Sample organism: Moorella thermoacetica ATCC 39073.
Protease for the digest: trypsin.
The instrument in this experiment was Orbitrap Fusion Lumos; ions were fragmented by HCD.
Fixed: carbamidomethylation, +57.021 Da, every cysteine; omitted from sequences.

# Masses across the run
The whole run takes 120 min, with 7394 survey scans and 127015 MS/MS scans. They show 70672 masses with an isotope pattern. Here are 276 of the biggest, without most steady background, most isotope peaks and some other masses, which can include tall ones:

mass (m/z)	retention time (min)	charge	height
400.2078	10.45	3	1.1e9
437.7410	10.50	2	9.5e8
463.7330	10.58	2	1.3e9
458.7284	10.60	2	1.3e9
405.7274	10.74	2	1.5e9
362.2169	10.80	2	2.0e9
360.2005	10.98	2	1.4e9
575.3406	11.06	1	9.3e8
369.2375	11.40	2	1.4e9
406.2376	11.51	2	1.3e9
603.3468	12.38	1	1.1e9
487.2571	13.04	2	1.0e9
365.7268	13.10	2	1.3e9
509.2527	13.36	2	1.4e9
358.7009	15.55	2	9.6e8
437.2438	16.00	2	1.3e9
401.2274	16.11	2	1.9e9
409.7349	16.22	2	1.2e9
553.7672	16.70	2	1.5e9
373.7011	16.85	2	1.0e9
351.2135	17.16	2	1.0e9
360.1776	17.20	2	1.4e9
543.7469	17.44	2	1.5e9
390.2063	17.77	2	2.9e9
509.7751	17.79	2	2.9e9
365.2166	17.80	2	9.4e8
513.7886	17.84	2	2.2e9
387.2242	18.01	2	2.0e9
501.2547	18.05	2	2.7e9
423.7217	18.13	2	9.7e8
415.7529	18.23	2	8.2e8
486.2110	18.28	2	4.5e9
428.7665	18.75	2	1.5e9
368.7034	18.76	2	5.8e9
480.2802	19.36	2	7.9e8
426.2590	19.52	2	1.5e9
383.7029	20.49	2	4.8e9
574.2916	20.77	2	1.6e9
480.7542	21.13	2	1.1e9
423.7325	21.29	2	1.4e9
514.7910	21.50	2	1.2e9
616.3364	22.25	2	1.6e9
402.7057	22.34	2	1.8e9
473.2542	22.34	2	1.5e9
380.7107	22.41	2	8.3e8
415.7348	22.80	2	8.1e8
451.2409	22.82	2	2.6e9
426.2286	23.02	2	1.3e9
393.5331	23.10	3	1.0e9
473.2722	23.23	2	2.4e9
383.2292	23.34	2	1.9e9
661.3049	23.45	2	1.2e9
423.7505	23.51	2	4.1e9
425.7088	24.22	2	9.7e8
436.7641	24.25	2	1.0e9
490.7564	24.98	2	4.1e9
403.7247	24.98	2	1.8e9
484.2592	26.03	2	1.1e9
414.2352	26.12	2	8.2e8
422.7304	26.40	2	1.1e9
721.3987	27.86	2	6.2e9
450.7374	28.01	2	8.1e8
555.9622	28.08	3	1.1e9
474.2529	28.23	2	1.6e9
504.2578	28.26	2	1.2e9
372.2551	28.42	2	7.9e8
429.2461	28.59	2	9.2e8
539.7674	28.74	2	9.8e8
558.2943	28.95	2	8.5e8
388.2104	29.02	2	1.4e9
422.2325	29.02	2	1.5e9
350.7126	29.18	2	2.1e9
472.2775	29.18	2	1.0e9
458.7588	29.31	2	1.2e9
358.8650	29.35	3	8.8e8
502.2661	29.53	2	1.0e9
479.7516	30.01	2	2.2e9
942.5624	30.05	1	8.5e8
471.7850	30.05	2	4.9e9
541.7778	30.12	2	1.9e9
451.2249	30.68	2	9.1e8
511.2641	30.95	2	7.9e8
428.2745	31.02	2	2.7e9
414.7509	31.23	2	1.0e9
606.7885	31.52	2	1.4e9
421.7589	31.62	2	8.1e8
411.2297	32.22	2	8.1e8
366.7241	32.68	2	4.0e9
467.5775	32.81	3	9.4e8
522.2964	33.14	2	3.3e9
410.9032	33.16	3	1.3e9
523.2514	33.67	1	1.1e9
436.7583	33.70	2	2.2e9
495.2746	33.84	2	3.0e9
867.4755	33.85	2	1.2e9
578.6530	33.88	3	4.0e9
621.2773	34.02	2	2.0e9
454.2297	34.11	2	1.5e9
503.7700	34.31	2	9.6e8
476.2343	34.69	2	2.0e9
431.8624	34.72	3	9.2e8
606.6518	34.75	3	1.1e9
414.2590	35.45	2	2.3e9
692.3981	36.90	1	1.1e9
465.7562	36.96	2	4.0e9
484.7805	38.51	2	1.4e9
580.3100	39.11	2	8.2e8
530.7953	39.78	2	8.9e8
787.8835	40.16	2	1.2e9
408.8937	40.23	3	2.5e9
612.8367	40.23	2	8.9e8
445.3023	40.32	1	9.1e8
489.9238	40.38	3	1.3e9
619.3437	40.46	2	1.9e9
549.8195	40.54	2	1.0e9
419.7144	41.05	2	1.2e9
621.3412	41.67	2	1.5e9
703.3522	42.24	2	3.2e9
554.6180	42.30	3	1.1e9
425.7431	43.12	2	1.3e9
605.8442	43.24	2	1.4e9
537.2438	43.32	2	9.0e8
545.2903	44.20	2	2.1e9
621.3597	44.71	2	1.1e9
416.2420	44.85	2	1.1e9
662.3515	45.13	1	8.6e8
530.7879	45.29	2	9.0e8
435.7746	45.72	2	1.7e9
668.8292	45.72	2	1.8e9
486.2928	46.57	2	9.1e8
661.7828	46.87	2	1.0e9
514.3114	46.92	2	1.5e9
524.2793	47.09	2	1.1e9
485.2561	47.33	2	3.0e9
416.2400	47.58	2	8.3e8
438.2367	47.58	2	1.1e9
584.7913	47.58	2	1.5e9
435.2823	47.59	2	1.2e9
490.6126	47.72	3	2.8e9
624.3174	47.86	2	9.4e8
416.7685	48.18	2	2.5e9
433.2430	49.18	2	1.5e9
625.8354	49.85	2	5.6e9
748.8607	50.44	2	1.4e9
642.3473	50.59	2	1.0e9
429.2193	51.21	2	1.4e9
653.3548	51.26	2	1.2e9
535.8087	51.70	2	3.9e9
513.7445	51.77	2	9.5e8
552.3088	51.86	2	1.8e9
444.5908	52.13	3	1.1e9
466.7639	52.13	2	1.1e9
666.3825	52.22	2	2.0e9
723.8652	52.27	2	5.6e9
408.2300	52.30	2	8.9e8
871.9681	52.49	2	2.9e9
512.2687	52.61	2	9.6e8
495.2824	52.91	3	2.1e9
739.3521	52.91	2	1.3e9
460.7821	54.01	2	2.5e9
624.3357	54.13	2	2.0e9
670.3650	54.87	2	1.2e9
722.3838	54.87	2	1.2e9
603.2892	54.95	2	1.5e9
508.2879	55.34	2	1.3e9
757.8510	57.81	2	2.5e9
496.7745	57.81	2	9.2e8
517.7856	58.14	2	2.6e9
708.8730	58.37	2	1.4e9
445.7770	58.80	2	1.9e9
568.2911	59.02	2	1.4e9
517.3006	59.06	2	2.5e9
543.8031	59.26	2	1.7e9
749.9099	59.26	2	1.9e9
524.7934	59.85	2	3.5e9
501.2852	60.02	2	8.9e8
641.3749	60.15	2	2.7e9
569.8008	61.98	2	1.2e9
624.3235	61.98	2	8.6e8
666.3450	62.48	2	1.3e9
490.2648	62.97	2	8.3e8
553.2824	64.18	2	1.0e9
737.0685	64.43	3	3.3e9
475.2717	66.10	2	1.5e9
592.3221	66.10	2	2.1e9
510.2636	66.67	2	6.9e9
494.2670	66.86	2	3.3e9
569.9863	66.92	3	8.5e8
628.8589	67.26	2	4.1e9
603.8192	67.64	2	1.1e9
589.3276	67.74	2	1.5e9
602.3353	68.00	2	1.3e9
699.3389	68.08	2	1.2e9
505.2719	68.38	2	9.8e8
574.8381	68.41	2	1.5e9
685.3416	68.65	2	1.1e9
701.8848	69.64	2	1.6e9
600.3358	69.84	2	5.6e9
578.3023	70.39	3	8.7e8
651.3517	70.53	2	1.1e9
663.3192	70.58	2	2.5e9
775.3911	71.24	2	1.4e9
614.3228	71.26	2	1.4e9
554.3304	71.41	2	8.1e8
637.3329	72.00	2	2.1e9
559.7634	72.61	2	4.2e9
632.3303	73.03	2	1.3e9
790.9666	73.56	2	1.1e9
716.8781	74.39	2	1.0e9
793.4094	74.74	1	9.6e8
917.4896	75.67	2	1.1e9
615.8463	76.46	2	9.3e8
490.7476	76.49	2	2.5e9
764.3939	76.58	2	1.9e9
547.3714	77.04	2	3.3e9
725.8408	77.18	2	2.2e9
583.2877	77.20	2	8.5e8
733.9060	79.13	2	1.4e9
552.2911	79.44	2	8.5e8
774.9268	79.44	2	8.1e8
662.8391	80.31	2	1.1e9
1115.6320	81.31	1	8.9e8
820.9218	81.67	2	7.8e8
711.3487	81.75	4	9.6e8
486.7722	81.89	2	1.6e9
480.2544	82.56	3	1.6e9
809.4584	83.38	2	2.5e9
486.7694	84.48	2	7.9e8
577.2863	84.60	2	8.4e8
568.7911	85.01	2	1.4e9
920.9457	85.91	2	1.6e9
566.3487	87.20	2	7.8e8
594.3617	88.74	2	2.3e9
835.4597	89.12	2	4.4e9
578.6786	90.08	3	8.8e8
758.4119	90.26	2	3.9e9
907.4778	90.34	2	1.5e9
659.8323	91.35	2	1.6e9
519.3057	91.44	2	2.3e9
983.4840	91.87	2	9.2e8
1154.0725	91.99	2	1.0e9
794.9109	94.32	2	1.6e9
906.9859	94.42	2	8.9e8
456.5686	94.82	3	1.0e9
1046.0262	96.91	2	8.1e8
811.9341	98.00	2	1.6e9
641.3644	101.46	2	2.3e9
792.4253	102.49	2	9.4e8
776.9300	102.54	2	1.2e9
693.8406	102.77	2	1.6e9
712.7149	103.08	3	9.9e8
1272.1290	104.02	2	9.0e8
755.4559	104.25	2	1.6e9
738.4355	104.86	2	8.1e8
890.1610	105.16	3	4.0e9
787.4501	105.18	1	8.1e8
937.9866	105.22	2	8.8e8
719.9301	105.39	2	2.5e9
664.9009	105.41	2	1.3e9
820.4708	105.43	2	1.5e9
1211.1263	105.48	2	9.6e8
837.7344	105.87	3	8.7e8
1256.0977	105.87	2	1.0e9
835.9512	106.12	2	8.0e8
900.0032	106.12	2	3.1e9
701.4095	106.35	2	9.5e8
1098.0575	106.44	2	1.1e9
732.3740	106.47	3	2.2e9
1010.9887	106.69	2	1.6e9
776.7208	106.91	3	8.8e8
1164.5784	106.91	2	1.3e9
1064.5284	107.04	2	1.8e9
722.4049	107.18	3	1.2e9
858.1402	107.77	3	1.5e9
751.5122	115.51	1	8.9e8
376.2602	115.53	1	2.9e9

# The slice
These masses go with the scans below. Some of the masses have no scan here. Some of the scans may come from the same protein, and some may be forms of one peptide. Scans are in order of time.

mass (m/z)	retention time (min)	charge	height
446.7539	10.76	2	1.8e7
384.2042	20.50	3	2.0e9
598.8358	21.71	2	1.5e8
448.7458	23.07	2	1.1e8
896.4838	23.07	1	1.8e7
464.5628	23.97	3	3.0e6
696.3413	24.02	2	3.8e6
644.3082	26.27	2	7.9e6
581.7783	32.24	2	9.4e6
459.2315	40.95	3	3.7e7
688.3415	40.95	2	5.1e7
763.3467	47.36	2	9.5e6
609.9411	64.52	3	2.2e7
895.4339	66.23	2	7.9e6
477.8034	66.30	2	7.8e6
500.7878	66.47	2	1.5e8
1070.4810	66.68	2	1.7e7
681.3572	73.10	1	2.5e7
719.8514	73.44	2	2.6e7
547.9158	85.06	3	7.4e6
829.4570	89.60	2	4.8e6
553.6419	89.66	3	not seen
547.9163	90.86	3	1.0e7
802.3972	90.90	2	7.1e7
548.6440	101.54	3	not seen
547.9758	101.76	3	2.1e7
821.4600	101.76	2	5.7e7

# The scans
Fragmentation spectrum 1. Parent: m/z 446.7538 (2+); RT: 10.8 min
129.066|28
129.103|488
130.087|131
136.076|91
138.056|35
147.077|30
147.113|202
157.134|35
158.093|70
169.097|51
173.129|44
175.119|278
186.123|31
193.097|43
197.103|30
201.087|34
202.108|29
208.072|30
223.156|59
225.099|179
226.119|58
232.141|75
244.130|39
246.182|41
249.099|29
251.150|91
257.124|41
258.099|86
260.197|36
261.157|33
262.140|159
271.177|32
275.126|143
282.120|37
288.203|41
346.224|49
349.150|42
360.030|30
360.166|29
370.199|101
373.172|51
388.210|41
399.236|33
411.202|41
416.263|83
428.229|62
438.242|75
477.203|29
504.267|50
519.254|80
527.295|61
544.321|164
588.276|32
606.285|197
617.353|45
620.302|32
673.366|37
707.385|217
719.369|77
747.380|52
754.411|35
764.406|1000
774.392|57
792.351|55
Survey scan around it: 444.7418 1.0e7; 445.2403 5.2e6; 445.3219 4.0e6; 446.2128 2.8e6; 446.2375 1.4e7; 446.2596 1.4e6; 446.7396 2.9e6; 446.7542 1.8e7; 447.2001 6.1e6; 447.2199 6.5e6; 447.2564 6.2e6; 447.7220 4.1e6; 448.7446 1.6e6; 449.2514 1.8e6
Top hit: KGYQQIR
ID confidence: 99%
Protein: OsmC-like protein (Moth_1892, Q2RH97)
Annotated peaks:
y6	764.406
y1	175.119
y5	707.385
y4	544.321
imm Y	136.076
y3	416.263
parent-NH3 2+	438.242
y1-NH3	158.093
y4-NH3	527.295
y6-NH3	747.380
b2-NH3	169.097
int GYQ	349.150
int QQ	257.124
y2	288.203
y3-NH3	399.236
b5-NH3	588.276
y2-NH3	271.177
b2	186.123
Probable second peptide in the scan: VGDTTADGR (2+), giving y2 232.141, b4 373.172, y5 519.254, y6 620.302, y8 792.351

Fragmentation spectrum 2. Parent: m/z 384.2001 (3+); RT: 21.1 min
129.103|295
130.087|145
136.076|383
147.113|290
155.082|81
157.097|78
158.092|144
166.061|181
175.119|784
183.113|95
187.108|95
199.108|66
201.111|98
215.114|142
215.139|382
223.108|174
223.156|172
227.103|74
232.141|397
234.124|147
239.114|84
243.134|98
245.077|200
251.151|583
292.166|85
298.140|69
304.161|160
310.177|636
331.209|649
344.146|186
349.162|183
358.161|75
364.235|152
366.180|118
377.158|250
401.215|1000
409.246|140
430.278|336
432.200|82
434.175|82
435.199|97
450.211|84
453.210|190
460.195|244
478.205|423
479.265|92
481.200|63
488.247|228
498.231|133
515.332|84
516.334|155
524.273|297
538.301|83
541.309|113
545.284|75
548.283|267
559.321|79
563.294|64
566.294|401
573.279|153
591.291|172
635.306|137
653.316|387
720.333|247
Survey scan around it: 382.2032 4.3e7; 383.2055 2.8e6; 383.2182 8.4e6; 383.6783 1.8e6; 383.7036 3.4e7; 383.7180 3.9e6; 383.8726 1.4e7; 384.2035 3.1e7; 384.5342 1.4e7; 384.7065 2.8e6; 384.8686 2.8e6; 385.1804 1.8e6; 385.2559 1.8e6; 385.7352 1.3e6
Top hit: IHIDSPSPER
ID confidence: 99%
Protein: OsmC-like protein (Moth_1892, Q2RH97)
Annotated peaks:
y3	401.215
y1	175.119
b2	251.151
b5	566.294
b5-H2O	548.283
y4	488.247
int HIDS	453.210
a2	223.156
y2	304.161
b3	364.235
y1-NH3	158.092
int HID	366.180
y3 2+	201.111
b4	479.265
a5	538.301

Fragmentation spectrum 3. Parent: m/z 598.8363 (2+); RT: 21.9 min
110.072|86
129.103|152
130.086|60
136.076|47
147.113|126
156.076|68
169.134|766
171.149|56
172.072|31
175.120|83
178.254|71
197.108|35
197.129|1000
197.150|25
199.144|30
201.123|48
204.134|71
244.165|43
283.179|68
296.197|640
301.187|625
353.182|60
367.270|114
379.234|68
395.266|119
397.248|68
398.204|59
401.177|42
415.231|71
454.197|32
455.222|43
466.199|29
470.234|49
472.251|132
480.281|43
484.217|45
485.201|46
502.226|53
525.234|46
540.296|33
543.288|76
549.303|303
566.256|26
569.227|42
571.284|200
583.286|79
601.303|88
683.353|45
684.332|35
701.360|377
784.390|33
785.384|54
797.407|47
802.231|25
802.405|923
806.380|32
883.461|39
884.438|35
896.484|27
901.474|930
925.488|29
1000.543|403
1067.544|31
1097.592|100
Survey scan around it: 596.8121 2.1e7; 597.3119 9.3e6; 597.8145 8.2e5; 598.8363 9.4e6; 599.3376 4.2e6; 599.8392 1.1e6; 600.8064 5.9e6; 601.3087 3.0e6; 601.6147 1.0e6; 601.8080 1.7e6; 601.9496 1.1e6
Top hit: VPVVTTGAGNPGK
ID confidence: 99%
Protein: Probable nitronate monooxygenase (Moth_0946, Q2RJX7)
Annotated peaks:
b2	197.129
y10	901.474
y9	802.405
a2	169.134
b3	296.197
y3	301.187
y11	1000.543
y8	701.360
y12 2+	549.303
y1-H2O	129.103
y5	472.251
y1	147.113
b4	395.266
a4	367.270
y12	1097.592
y7-NH3	583.286
y6	543.288
y2	204.134
y4	415.231
y3-H2O	283.179
int PVVT	397.248
y1-NH3	130.086
y4-NH3	398.204
int VV-CO	171.149
y9-NH3	785.384
int VT	201.123
y8-H2O	683.353
y5-NH3	455.222
y10-H2O	883.461
y8-NH3	684.332
y12-H2O 2+	540.296
y9-H2O	784.390
int GN	172.072
int VV	199.144
b10	896.484

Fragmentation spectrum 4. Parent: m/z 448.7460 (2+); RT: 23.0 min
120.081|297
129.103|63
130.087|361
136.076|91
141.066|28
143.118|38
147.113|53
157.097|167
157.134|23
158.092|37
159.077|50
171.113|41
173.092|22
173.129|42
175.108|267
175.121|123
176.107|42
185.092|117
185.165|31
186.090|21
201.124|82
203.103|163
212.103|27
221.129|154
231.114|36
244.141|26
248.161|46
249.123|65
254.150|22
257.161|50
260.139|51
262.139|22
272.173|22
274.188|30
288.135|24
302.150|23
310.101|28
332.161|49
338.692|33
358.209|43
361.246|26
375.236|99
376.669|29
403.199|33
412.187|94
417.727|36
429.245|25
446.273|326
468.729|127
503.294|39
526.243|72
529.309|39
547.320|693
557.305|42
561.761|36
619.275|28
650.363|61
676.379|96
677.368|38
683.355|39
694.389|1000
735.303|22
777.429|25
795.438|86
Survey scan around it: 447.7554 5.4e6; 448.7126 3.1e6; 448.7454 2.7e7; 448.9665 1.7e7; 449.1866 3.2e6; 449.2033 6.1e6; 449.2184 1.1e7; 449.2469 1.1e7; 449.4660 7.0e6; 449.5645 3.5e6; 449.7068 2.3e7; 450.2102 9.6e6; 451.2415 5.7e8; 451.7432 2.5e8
Top hit: TTFTATVR
ID confidence: 99%
Protein: OsmC-like protein (Moth_1892, Q2RH97)
Annotated peaks:
y6	694.389
y5	547.320
y4	446.273
imm F	120.081
a2	175.108
b2	203.103
int TF-CO	221.129
y1	175.121
b2-H2O	185.092
y3	375.236
y6-H2O	676.379
y7	795.438
int TV	201.124
int TF	249.123
y2-NH3	257.161
b3-H2O	332.161
y3-NH3	358.209
int TV-CO	173.129
y5-H2O	529.309
y6-NH3	677.368
y1-NH3	158.092
int TF-H2O	231.114
y6-H2O 2+	338.692
y2	274.188
y7-H2O	777.429
y4-NH3	429.245
int TA	173.092

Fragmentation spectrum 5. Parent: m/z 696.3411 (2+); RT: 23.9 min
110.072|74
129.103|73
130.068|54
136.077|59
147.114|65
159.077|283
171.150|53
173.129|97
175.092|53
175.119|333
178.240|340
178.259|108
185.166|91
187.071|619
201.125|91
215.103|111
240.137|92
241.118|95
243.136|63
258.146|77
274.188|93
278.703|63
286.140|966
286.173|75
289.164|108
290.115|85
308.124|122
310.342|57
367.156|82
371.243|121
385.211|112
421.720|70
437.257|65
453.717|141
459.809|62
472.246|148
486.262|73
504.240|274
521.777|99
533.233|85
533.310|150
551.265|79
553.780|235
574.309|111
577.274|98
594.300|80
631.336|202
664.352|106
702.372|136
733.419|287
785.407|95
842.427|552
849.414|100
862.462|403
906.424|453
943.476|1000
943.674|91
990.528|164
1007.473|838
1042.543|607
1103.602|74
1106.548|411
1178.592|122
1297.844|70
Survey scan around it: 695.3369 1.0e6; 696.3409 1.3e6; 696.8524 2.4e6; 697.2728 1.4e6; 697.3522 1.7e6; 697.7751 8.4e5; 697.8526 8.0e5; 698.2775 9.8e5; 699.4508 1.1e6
Top hit: DAVVTGM[Oxidation]AGHYVR
ID confidence: 99%
Protein: Probable nitronate monooxygenase (Moth_0946, Q2RJX7)
Annotated peaks:
y9-CH4SO	943.476
b3	286.140
y9	1007.473
b2	187.071
y10-CH4SO	1042.543
y8-CH4SO	842.427
y8	906.424
y10	1106.548
y1	175.119
a2	159.077
y9 2+	504.240
y10 2+	553.780
y5	631.336
y9-CH4SO 2+	472.246
y8 2+	453.717
y6	702.372
b4	385.211
y4	574.309
y7	849.414
y10-CH4SO 2+	521.777
int VT-CO	173.129
y7-CH4SO	785.407
y2	274.188
int VT	201.125
y11-H2O 2+	594.300
a3	258.146
imm H	110.072
b5	486.262
y8-CH4SO 2+	421.720
y3	437.257
imm Y	136.077

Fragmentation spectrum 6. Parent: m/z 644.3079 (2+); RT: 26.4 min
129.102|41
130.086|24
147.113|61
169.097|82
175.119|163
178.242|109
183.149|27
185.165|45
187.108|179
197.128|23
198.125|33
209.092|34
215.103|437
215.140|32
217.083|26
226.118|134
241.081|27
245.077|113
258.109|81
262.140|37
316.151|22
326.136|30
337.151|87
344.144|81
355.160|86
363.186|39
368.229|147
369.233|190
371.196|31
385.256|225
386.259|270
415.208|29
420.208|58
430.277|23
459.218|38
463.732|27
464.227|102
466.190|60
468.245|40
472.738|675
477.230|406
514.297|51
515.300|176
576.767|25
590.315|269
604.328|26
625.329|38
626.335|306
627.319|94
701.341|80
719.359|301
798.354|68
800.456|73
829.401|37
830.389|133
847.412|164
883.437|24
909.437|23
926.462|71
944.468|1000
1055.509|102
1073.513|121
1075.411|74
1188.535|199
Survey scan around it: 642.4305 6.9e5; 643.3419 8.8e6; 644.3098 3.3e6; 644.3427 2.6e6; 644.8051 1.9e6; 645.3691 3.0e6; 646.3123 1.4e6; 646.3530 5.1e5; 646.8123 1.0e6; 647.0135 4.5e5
Top hit: VDEPQELGGTDK
ID confidence: 99%
Protein: OsmC-like protein (Moth_1892, Q2RH97)
Annotated peaks:
y9	944.468
y9 2+	472.738
b2	215.103
y5	477.230
y7	719.359
y6	590.315
y11	1188.535
a2	187.108
y8	847.412
int PQ	226.118
y8-NH3	830.389
y10	1073.513
int DE	245.077
y9-NH3 2+	464.227
y10-H2O	1055.509
int EPQ-H2O	337.151
int EPQ	355.160
b3	344.144
int QE	258.109
y7-H2O	701.341
y9-H2O	926.462
y1	147.113
y4	420.208
y1-H2O	129.102
int PQEL	468.245
y3	363.186
y5-H2O	459.218
y2	262.140
y8-H2O	829.401
int PQ-CO	198.125
int QEL	371.196
b3-H2O	326.136
y8-H2O 2+	415.208
y9-H2O 2+	463.732
int TD	217.083
y1-NH3	130.086
a3	316.151

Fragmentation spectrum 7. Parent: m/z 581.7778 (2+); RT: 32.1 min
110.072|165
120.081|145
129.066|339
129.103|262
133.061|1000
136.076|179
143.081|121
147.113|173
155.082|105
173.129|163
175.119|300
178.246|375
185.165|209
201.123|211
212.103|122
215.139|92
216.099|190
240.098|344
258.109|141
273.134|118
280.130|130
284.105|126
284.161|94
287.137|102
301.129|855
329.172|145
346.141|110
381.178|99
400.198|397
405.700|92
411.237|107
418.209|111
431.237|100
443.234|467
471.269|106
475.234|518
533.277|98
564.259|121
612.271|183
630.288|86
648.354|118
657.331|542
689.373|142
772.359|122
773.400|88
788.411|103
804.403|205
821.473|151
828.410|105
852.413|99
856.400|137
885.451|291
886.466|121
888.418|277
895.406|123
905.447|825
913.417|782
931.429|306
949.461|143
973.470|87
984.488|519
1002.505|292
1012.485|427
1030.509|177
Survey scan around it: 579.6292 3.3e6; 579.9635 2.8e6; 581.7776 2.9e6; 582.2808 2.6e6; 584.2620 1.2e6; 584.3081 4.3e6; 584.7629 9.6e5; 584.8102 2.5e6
Top hit: EQTDRPFGVN
ID confidence: 99%
Protein: Probable nitronate monooxygenase (Moth_0946, Q2RJX7)
Annotated peaks:
y1	133.061
y8	905.447
b8-H2O	913.417
b9-H2O	1012.485
b2-H2O	240.098
b8	931.429
a9	1002.505
y8-NH3	888.418
y7	804.403
b5-H2O	612.271
b9	1030.509
imm F	120.081
y6	689.373
b2	258.109
b7-H2O	856.400
y4-H2O	418.209
y5	533.277
b5	630.288

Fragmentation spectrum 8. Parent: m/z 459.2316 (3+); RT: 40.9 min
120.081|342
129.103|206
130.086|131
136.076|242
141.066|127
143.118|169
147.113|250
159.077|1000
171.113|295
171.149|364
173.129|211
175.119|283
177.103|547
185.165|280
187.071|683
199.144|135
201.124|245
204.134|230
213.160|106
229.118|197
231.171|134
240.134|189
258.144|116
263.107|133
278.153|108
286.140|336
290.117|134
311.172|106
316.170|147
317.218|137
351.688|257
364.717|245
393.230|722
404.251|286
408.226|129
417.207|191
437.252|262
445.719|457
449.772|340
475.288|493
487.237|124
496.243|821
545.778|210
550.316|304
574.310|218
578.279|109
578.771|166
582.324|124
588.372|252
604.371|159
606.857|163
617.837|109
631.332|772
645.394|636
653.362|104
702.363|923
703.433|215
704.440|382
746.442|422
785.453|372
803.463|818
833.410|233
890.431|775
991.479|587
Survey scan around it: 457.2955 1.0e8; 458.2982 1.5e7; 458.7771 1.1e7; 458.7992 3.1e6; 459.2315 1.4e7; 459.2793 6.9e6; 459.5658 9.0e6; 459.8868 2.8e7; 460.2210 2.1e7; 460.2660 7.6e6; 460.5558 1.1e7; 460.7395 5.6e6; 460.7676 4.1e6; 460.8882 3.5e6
Against scan 5, this peptide measures about 15.99 Da lighter. The peaks in common include that scan's b2, b3, y1, y3, y4, y5 and y6. Moved by the same mass, divided by the ion's charge: that scan's y7 to 833.410, y8 to 890.431, y8 2+ to 445.719, y9 to 991.479, y9 2+ to 496.243.
Top hit: DAVVTGMAGHYVR
ID confidence: 99%
Protein: Probable nitronate monooxygenase (Moth_0946, Q2RJX7)
Annotated peaks:
a2	159.077
y6	702.363
y9 2+	496.243
y8	890.431
y5	631.332
b2	187.071
y9	991.479
y8 2+	445.719
int VV-CO	171.149
b3	286.140
int AV	171.113
y1	175.119
y3	437.252
y6 2+	351.688
int VT	201.124
imm Y	136.076
y7	833.410
y4	574.310
int VT-CO	173.129
y10 2+	545.778
y7 2+	417.207
int AV-CO	143.118
y5 2+	316.170
int VV	199.144
int TGM	290.117
y9-H2O 2+	487.237
a3	258.144

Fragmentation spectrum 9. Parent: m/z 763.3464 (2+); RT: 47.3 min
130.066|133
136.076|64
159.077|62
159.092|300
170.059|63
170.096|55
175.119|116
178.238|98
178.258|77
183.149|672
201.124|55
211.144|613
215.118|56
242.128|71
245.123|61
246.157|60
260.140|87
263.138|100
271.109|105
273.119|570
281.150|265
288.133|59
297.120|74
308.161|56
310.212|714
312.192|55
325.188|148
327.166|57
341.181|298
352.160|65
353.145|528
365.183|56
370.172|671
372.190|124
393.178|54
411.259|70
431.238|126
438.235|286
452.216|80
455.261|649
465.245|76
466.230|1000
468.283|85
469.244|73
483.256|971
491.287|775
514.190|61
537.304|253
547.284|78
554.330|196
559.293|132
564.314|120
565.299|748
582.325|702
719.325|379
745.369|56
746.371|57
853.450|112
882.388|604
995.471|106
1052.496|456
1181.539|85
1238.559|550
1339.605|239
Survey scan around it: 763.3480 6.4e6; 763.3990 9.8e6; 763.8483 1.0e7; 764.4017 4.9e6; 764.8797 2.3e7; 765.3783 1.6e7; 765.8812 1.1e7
Top hit: WTGEGLYCQGQAR
ID confidence: 99%
Protein: OsmC-like protein (Moth_1892, Q2RH97)
Annotated peaks:
y7	882.388
y11	1238.559
y9	1052.496
y6	719.325
imm W	159.092
y12	1339.605
y5	559.293
y4	431.238
y1	175.119
y8	995.471
a2	260.140
y10	1181.539
imm Y	136.076
y2	246.157
b2	288.133

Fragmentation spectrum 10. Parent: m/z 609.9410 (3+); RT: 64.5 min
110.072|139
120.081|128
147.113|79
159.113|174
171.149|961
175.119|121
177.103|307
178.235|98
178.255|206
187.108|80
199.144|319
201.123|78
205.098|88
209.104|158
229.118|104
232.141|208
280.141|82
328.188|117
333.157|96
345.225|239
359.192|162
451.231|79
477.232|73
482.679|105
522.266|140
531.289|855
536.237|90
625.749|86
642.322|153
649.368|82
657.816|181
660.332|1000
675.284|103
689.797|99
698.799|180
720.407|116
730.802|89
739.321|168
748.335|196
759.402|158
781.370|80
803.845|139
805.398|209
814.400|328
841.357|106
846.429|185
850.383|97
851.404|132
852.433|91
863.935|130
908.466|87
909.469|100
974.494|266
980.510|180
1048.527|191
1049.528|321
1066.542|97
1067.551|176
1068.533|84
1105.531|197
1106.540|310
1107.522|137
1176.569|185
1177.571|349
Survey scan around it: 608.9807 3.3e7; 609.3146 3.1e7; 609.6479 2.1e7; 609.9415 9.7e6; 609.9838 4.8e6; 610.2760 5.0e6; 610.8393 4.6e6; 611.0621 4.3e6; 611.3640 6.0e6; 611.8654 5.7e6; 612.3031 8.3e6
Top hit: GFQVAVDEPQELGGTDK with a calcium ion in place of two protons (+37.947 Da); the site is not settled
ID confidence: 40%
Close rivals: something else, 60%
Protein: OsmC-like protein (Moth_1892, Q2RH97), if the peptide is right
Annotated peaks:
a2	177.103
y14 2+	748.335
y13 2+	698.799
y15-NH3 2+	803.845
imm F	120.081
y13-H2O 2+	689.797
b3	333.157
b2	205.098
y1	147.113
y5	477.232

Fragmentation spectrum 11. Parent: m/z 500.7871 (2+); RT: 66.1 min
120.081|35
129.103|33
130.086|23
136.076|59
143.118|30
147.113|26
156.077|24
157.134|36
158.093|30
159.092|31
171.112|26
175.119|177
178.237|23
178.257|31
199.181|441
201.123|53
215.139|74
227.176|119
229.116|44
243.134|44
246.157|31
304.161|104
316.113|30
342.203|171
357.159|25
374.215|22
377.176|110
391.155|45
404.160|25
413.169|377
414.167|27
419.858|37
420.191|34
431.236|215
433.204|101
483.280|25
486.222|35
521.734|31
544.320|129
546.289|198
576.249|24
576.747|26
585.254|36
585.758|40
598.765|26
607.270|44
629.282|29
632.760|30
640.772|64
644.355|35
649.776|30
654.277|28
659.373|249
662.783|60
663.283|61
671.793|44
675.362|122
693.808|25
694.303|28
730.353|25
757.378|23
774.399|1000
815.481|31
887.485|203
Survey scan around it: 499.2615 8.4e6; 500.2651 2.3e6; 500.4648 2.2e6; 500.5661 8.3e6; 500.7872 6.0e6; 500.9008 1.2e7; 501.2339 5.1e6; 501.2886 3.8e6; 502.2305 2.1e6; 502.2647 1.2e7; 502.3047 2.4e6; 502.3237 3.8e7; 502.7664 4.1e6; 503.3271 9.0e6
Top hit: LLDLIEER
ID confidence: 99%
Protein: OsmC-like protein (Moth_1892, Q2RH97)
Annotated peaks:
y6	774.399
a2	199.181
y5	659.373
y7	887.485
y4	546.289
y1	175.119
b3	342.203
b2	227.176
y2	304.161
y3	433.204
int IE-CO	215.139
int IE	243.134
y1-NH3	158.093
y6-NH3	757.378

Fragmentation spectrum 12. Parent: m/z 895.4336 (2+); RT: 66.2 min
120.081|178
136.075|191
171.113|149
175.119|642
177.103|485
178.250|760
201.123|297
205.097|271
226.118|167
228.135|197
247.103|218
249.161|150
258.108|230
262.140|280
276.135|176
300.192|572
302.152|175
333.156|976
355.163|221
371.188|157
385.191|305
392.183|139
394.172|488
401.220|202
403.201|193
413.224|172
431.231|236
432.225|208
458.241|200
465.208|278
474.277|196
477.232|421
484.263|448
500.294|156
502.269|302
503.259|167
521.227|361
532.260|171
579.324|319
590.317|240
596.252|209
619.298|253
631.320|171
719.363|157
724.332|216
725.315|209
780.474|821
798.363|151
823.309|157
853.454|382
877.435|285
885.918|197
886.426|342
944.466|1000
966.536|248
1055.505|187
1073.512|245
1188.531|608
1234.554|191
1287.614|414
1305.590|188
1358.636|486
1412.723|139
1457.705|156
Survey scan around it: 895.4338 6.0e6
Relative to scan 6, this peptide measures about 502.25 Da heavier. The peaks in common include that scan's y2, y5, y6, y7, y9, y10 and y11.
Top hit: GFQVAVDEPQELGGTDK
ID confidence: 99%
Protein: OsmC-like protein (Moth_1892, Q2RH97)
Annotated peaks:
y9	944.466
b3	333.156
y11	1188.531
y13	1358.636
a2	177.103
y5	477.232
y12	1287.614
parent-H2O 2+	886.426
y2	262.140
b2	205.097
y10	1073.512
y6	590.317
int EPQ	355.163
b4	432.225
int LGG	228.135
y10-H2O	1055.505
imm F	120.081
b5	503.259
y7	719.363
y14	1457.705

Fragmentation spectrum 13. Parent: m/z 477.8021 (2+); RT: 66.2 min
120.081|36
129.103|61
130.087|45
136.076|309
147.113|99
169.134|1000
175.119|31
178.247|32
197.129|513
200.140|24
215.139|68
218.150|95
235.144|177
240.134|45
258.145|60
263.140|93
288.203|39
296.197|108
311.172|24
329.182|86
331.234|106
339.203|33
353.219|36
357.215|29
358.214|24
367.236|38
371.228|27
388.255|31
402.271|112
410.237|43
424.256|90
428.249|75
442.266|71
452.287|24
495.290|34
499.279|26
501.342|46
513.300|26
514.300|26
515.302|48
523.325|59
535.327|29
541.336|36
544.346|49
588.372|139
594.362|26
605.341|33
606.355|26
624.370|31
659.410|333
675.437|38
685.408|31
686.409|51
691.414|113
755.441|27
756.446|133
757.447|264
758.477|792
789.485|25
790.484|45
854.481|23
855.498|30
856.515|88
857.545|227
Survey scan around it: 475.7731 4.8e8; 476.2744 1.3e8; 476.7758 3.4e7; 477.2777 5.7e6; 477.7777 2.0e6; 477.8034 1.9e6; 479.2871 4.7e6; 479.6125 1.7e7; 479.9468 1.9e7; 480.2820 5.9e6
Top hit: PVVASVALAK
ID confidence: 99%
Protein: Probable nitronate monooxygenase (Moth_0946, Q2RJX7)
Annotated peaks:
a2	169.134
y8	758.477
b2	197.129
y7	659.410
y9	857.545
y6	588.372
y4	402.271
b3	296.197
y3	331.234
y1	147.113
y2	218.150
int ASVA	329.182
y1-H2O	129.103
int VAS	258.145
y5	501.342
int VAS-H2O	240.134
y1-NH3	130.087
b9-H2O	790.484
b4	367.236
b7	624.370
int VVAS	357.215
b6-H2O	535.327
y8-NH3 2+	371.228
b7-H2O	606.355
y2-H2O	200.140

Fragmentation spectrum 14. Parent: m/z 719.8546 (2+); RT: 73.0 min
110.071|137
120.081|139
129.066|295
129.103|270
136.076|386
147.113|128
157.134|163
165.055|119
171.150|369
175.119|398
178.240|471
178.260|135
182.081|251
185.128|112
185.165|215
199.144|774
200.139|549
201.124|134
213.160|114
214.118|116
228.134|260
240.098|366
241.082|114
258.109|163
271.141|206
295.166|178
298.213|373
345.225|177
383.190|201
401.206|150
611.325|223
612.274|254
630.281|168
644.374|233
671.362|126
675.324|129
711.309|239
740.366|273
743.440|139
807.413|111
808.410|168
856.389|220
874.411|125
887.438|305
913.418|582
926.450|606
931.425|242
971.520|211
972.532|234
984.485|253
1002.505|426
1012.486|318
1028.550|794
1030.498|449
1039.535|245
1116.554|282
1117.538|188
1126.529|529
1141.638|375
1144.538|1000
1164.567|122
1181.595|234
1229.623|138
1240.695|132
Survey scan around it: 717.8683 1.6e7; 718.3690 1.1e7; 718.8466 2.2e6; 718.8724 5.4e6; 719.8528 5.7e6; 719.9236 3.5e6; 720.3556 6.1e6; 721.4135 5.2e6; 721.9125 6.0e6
Against scan 7, the neutral mass is about 276.15 Da heavier. Shared peaks include that scan's b2, b5, b8 and b9. Moved by the same mass: scan 7's y8 to 1181.595 (y10 here).
Top hit: EQTDRPFGVNIY
ID confidence: 99%
Protein: Probable nitronate monooxygenase (Moth_0946, Q2RJX7)
Annotated peaks:
b10	1144.538
b8-H2O	913.418
b10-H2O	1126.529
b9	1030.498
a9	1002.505
imm Y	136.076
b2-H2O	240.098
b9-H2O	1012.486
b5-H2O	612.274
y1	182.081
b8	931.425
y10	1181.595
b7-H2O	856.389
int GVN	271.141
y2	295.166
b5	630.281
b2	258.109
imm F	120.081
b7	874.411
y10-NH3	1164.567
b2-NH3	241.082

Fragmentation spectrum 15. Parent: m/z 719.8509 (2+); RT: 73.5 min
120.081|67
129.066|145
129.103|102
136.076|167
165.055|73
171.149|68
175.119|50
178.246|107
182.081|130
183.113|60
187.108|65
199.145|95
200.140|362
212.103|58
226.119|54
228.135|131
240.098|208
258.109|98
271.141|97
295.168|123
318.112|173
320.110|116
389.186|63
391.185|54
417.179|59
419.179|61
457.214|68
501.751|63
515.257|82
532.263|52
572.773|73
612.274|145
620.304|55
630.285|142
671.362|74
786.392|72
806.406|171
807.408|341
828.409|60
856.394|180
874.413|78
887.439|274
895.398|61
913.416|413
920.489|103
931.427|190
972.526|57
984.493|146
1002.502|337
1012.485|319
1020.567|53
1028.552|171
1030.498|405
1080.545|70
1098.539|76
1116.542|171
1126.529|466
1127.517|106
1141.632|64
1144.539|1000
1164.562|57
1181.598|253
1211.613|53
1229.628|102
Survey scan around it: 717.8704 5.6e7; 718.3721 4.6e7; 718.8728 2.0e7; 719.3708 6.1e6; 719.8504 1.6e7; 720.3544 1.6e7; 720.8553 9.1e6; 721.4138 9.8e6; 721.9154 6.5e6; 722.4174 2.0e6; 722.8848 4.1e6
The same precursor as scan 14 and at about the same time. Shared peaks include that scan's b5, b7, b8, b9, b10, y1, y2 and y10.
Top hit: EQTDRPFGVNIY
ID confidence: 99%
Protein: Probable nitronate monooxygenase (Moth_0946, Q2RJX7)
Annotated peaks:
b10	1144.539
b10-H2O	1126.529
b8-H2O	913.416
b9	1030.498
int NI-CO	200.140
a9	1002.502
b9-H2O	1012.485
y10	1181.598
b2-H2O	240.098
b8	931.427
b7-H2O	856.394
a10	1116.542
imm Y	136.076
b5-H2O	612.274
b5	630.285
int NI	228.135
y1	182.081
y2	295.168
b10-NH3	1127.517
b2	258.109
int GVN	271.141
b7	874.413
b10 2+	572.773
y9	1080.545
b8-H2O 2+	457.214
imm F	120.081
y10-NH3	1164.562
b11-H2O 2+	620.304
y9-NH3 2+	532.263

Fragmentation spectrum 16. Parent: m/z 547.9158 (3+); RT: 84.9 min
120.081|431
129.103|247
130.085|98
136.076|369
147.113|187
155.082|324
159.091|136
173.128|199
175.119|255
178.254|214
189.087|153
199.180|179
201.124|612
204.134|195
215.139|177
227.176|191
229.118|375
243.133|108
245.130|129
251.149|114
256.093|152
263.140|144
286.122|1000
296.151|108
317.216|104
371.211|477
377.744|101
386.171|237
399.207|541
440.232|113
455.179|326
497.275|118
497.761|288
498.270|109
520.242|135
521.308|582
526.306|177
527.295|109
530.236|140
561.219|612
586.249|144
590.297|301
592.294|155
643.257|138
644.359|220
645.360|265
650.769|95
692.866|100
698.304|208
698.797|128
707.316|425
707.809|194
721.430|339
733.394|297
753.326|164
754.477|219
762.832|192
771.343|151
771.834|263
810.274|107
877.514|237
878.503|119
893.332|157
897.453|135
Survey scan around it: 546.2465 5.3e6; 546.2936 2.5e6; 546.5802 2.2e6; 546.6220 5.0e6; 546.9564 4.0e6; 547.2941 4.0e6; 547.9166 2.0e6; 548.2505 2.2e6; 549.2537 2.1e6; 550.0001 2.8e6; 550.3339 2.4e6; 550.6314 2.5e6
Top hit: VELEGDLDPDGFLGK with a calcium ion in place of two protons (+37.947 Da) (unlocalised)
ID confidence: 90%
Protein: OsmC-like protein (Moth_1892, Q2RH97)
Annotated peaks:
a2	201.124
y5	521.308
imm F	120.081
y13 2+	707.316
b2	229.118
y7	733.394
y14 2+	771.834
y1-H2O	129.103
y13-H2O 2+	698.304
y2	204.134
y14-H2O 2+	762.832
y1	147.113
y11 2+	586.249
y13-NH3 2+	698.797
y3	317.216
y1-NH3	130.085
y12 2+	650.769

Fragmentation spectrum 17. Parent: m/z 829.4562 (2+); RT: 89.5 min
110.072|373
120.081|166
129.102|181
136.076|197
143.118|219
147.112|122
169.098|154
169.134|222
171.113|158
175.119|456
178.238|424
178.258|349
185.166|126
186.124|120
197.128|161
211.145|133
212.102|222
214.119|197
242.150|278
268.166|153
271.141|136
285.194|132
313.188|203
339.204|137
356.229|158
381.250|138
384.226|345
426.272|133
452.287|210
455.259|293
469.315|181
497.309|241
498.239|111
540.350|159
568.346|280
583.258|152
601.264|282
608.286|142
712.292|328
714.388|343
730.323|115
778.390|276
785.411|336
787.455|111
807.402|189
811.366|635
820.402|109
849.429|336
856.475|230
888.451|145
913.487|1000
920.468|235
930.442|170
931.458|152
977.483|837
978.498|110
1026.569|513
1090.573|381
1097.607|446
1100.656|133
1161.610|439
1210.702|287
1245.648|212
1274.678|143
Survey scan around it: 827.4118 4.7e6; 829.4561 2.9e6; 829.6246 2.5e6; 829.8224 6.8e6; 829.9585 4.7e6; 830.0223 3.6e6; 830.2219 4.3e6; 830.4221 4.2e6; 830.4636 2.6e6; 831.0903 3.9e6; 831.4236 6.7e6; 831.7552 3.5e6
Top hit: GLAAALALGAAGIQM[Oxidation]GTR
ID confidence: 99%
Protein: Probable nitronate monooxygenase (Moth_0946, Q2RJX7)
Annotated peaks:
y10-CH4SO	913.487
y10	977.483
y11-CH4SO	1026.569
y1	175.119
y12-CH4SO	1097.607
y12	1161.610
y11	1090.573
b5	384.226
y7-CH4SO	714.388
y8	849.429
y13-CH4SO	1210.702
b7	568.346
b3	242.150
y7	778.390
b6	497.309
y9	920.468
a2	143.118
b4	313.188
int AAA	214.119
a6	469.315
a7	540.350
a5	356.229
b2	171.113
y13	1274.678
y5	608.286
a4	285.194

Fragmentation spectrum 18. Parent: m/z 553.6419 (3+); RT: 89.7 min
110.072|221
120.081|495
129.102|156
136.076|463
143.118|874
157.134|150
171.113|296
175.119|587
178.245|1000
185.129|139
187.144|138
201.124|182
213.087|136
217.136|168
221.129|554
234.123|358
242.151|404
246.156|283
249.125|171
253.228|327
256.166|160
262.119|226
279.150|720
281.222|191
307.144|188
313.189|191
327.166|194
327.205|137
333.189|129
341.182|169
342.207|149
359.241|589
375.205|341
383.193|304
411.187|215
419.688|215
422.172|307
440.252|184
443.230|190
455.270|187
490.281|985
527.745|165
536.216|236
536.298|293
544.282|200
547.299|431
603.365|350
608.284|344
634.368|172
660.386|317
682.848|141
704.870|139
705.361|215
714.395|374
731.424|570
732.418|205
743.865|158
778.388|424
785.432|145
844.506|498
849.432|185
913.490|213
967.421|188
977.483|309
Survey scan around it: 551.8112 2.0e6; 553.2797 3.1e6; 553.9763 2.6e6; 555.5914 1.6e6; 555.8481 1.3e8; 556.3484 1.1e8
Top hit: GLAAALALGAAGIQM[Oxidation]GTR as its M+1 isotope
ID confidence: 99%
Protein: Probable nitronate monooxygenase (Moth_0946, Q2RJX7)
Annotated peaks:
a2	143.118
y1	175.119
parent-H2O 3+	547.299
y7	778.388
b3	242.151
y7-CH4SO	714.395
y5	608.284
y10	977.483
b2	171.113
y10-CH4SO	913.490
y5-CH4SO	544.282
b4	313.189
y8	849.432
int LAA	256.166
y8-CH4SO	785.432
int LAAA	327.205
y3	333.189

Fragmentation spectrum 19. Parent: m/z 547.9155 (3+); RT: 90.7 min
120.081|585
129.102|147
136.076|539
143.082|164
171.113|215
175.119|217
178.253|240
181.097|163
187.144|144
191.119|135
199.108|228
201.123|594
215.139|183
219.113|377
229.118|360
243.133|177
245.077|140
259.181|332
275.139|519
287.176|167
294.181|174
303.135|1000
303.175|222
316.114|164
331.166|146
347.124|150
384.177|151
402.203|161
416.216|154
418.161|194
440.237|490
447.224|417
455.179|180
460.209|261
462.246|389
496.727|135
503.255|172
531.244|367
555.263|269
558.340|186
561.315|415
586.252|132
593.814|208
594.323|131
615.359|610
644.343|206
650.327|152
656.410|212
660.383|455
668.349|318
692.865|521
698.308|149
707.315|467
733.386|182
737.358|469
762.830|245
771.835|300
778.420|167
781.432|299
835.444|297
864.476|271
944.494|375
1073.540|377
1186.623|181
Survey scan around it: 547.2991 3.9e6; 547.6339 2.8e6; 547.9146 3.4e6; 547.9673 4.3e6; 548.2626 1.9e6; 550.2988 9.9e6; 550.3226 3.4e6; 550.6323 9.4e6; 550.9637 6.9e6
Top hit: VELEGDLDPDGFLGK, carrying a calcium ion in place of two protons (+37.947 Da) at an undetermined site
ID confidence: 40%
Close rivals: something else, 60%
Protein: OsmC-like protein (Moth_1892, Q2RH97), if the peptide is right
Annotated peaks:
a2	201.123
imm F	120.081
y13 2+	707.315
b2	229.118
y14 2+	771.835
y14-H2O 2+	762.830
y7	733.386
y13-H2O 2+	698.308
y1-H2O	129.102
y11 2+	586.252

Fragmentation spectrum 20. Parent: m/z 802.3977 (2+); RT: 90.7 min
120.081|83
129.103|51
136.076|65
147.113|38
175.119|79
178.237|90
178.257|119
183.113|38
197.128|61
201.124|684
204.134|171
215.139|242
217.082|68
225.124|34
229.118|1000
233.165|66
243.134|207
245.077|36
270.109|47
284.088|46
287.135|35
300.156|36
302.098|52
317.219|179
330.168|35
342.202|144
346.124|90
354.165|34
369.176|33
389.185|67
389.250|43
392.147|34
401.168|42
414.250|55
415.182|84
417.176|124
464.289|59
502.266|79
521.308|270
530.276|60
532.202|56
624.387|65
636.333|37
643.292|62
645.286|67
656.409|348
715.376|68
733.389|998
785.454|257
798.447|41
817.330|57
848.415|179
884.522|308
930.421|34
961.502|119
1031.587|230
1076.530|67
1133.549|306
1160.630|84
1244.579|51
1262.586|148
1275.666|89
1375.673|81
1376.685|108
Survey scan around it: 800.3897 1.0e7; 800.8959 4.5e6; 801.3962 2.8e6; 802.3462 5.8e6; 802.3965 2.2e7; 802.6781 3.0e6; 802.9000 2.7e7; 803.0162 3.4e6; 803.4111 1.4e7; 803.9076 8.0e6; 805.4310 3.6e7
Relative to scan 16, the neutral mass is about 37.94 Da lighter. The peaks in common include that scan's b2, y1, y2, y3, y5 and y7.
Top hit: VELEGDLDPDGFLGK
ID confidence: 99%
Protein: OsmC-like protein (Moth_1892, Q2RH97)
Annotated peaks:
b2	229.118
y7	733.389
a2	201.124
y11	1133.549
y5	521.308
int EL-CO	215.139
int EL	243.134
y3	317.219
y8	848.415
y2	204.134
y12	1262.586
b3	342.202
int PDGF	417.176
y9	961.502
y13 isotope	1376.685
int LEGD	415.182
imm F	120.081
y13	1375.673
y7-H2O	715.376
y10	1076.530
b6	643.292
y4	464.289
int EGD	302.098
y1-H2O	129.103
y12-H2O	1244.579
int PDG	270.109
int EGD-H2O	284.088
int GDLD	401.168
y1	147.113
y6	636.333
int LEG	300.156
int EL-H2O	225.124
Probable second peptide in the scan: DITDEFVEPAVITR (2+), giving y1 175.119, b3 330.168, y3 389.250, y6 656.409, y7 785.454, y8 884.522, y9 1031.587, y10 1160.630, y11 1275.666

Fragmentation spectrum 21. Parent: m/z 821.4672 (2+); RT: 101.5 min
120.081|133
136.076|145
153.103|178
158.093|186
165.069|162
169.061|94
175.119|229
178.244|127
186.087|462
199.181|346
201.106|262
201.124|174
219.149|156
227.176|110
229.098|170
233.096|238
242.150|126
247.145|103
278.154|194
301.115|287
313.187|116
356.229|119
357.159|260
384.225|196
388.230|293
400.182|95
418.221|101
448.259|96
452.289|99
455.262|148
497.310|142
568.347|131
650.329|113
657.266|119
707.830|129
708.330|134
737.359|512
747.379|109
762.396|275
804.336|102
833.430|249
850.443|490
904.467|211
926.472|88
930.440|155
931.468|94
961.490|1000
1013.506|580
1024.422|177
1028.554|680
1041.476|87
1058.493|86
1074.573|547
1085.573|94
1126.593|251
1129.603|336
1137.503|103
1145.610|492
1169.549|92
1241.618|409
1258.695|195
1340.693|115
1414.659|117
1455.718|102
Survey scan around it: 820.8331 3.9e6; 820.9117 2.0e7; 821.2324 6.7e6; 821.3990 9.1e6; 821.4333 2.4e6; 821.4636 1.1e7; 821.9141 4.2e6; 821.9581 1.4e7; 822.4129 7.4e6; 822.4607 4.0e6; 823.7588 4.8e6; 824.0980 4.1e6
Against scan 17, the neutral mass is about 15.98 Da lighter. The peaks in common include that scan's b3, b4, b5, b6, b7 and y1. Shifted by that mass: that scan's y7 to 762.396, y10 to 961.490, y11 to 1074.573, y12 to 1145.610, y13 to 1258.695.
Top hit: GLAAALALGAAGIQMGTR
ID confidence: 90%
Protein: Probable nitronate monooxygenase (Moth_0946, Q2RJX7)
Annotated peaks:
y10	961.490
y11	1074.573
y12	1145.610
y7	762.396
y8	833.430
y1	175.119
y9	904.467
b5	384.225
y13	1258.695
y1-NH3	158.093
b2-H2O	153.103
b6	497.310
b7	568.347
b3	242.150
a5	356.229
b4	313.187
Probable second peptide in the scan: NADVDLYISFDNVR (2+), giving b2 186.087, b3 301.115, y3 388.230, b4 400.182, y5 650.329, y6 737.359, y7 850.443, y8 1013.506, y9 1126.593, y10 1241.618, y11 1340.693, y12 1455.718

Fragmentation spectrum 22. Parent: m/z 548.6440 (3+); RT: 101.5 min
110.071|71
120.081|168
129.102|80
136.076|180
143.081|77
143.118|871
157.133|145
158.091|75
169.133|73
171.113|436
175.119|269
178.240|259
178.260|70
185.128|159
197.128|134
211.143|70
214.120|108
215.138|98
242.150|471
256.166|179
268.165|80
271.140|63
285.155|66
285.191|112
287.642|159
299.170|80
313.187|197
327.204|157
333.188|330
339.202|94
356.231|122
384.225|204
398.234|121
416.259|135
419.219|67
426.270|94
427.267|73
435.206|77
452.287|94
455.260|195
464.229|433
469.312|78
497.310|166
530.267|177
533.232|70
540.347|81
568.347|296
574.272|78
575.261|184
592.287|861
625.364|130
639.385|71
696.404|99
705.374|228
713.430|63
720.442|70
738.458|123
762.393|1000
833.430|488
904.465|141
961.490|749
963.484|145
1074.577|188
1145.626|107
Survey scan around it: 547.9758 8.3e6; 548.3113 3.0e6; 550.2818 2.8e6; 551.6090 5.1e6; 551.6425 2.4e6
Top hit: GLAAALALGAAGIQMGTR as its M+2 isotope
ID confidence: 99%
Protein: Probable nitronate monooxygenase (Moth_0946, Q2RJX7)
Annotated peaks:
y7	762.393
a2	143.118
y5	592.287
y10	961.490
y8	833.430
b3	242.150
b2	171.113
y4	464.229
y3	333.188
b7	568.347
y1	175.119
y6	705.374
b5	384.225
b4	313.187
y11	1074.577
y5-NH3	575.261
int LAA	256.166
b6	497.310
int LA	185.128
y5-H2O 2+	287.642
int LAAA	327.204
int LA-CO	157.133
y9	904.465
b9	738.458
a5	356.231
a4	285.191
int AAA	214.120
a7	540.347
int GIQ	299.170
y5-H2O	574.272
a6	469.312
int AA	143.081
y1-NH3	158.091
b9-H2O	720.442

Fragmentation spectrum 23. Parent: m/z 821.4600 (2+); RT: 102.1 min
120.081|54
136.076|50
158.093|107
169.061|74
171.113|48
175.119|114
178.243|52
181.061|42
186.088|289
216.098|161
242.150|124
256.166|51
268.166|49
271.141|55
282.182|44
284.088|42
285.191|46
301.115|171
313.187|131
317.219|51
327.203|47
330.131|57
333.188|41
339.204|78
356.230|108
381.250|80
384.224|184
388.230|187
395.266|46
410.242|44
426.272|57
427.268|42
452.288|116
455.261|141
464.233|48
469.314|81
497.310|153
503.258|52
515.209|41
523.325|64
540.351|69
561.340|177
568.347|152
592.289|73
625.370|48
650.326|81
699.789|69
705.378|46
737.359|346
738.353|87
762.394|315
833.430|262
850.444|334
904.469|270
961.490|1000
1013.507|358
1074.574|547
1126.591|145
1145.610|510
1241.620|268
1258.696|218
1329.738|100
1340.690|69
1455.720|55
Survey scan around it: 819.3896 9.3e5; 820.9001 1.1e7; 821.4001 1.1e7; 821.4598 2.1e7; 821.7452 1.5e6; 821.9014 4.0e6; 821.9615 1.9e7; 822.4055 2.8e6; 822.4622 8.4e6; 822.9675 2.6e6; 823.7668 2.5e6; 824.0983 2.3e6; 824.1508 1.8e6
Same precursor as scan 21. Shared peaks include scan 21's y1, y7, y8, y9, y10, y11, y12 and y13.
Top hit: GLAAALALGAAGIQMGTR
ID confidence: 99%
Protein: Probable nitronate monooxygenase (Moth_0946, Q2RJX7)
Annotated peaks:
y10	961.490
y11	1074.574
y12	1145.610
y7	762.394
y9	904.469
y8	833.430
y13	1258.696
b5	384.224
b6	497.310
b7	568.347
b4	313.187
b3	242.150
y1	175.119
a5	356.230
y1-NH3	158.093
y14	1329.738
a6	469.314
y5	592.289
a7	540.351
int LAA	256.166
b2	171.113
y4	464.233
int LAAA	327.203
y6	705.378
a4	285.191
y3	333.188
Probable second peptide in the scan: NADVDLYISFDNVR (2+), giving b2 186.088, b3 301.115, y3 388.230, y4 503.258, b5 515.209, y5 650.326, y6 737.359, y7 850.444, y8 1013.507, y9 1126.591, y10 1241.620, y11 1340.690, y12 1455.720

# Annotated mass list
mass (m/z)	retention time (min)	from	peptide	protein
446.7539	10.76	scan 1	KGYQQIR	OsmC-like protein (Q2RH97)
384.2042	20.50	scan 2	IHIDSPSPER	OsmC-like protein (Q2RH97)
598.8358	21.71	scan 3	VPVVTTGAGNPGK	Probable nitronate monooxygenase (Q2RJX7)
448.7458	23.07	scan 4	TTFTATVR	OsmC-like protein (Q2RH97)
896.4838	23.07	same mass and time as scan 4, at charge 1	TTFTATVR	OsmC-like protein (Q2RH97)
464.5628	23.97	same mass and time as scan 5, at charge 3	DAVVTGM[Oxidation]AGHYVR	Probable nitronate monooxygenase (Q2RJX7)
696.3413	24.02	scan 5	DAVVTGM[Oxidation]AGHYVR	Probable nitronate monooxygenase (Q2RJX7)
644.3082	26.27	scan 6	VDEPQELGGTDK	OsmC-like protein (Q2RH97)
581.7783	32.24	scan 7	EQTDRPFGVN	Probable nitronate monooxygenase (Q2RJX7)
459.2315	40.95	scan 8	DAVVTGMAGHYVR	Probable nitronate monooxygenase (Q2RJX7)
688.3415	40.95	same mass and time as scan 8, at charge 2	DAVVTGMAGHYVR	Probable nitronate monooxygenase (Q2RJX7)
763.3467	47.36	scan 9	WTGEGLYCQGQAR	OsmC-like protein (Q2RH97)
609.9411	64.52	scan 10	GFQVAVDEPQELGGTDK and a calcium ion in place of two protons (+37.947 Da), position not fixed by the fragments (only a guess)	OsmC-like protein (Q2RH97), if the peptide is right
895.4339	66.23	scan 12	GFQVAVDEPQELGGTDK	OsmC-like protein (Q2RH97)
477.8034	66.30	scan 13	PVVASVALAK	Probable nitronate monooxygenase (Q2RJX7)
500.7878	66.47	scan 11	LLDLIEER	OsmC-like protein (Q2RH97)
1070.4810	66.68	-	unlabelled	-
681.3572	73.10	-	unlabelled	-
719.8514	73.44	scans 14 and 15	EQTDRPFGVNIY	Probable nitronate monooxygenase (Q2RJX7)
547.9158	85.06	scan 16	VELEGDLDPDGFLGK + a calcium ion in place of two protons (+37.947 Da) (site open)	OsmC-like protein (Q2RH97)
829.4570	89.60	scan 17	GLAAALALGAAGIQM[Oxidation]GTR	Probable nitronate monooxygenase (Q2RJX7)
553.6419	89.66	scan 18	GLAAALALGAAGIQM[Oxidation]GTR as its M+1 isotope	Probable nitronate monooxygenase (Q2RJX7)
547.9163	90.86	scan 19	VELEGDLDPDGFLGK, carrying a calcium ion in place of two protons (+37.947 Da) at an undetermined site (only a guess)	OsmC-like protein (Q2RH97), if the peptide is right
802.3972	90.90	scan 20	VELEGDLDPDGFLGK	OsmC-like protein (Q2RH97)
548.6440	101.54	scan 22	GLAAALALGAAGIQMGTR as its M+2 isotope	Probable nitronate monooxygenase (Q2RJX7)
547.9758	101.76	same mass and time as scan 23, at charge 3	GLAAALALGAAGIQMGTR	Probable nitronate monooxygenase (Q2RJX7)
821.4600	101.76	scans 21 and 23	GLAAALALGAAGIQMGTR	Probable nitronate monooxygenase (Q2RJX7)

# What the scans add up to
- Scans 1, 2, 4, 6, 9, 11, 12, 16 and 20: 8 peptides of OsmC-like protein (Moth_1892, Q2RH97). These scans cover residues 4-41, 77-91, 97-103, 106-115 and 120-127 of its 148 residues. Scans 10 and 19 may belong here too.
- Scans 3, 5, 7, 8, 13, 14, 15, 17, 18, 21, 22 and 23: 6 peptides of Probable nitronate monooxygenase (Moth_0946, Q2RJX7). These scans cover residues 61-72, 90-102, 116-125, 177-194 and 218-230 of its 313 residues.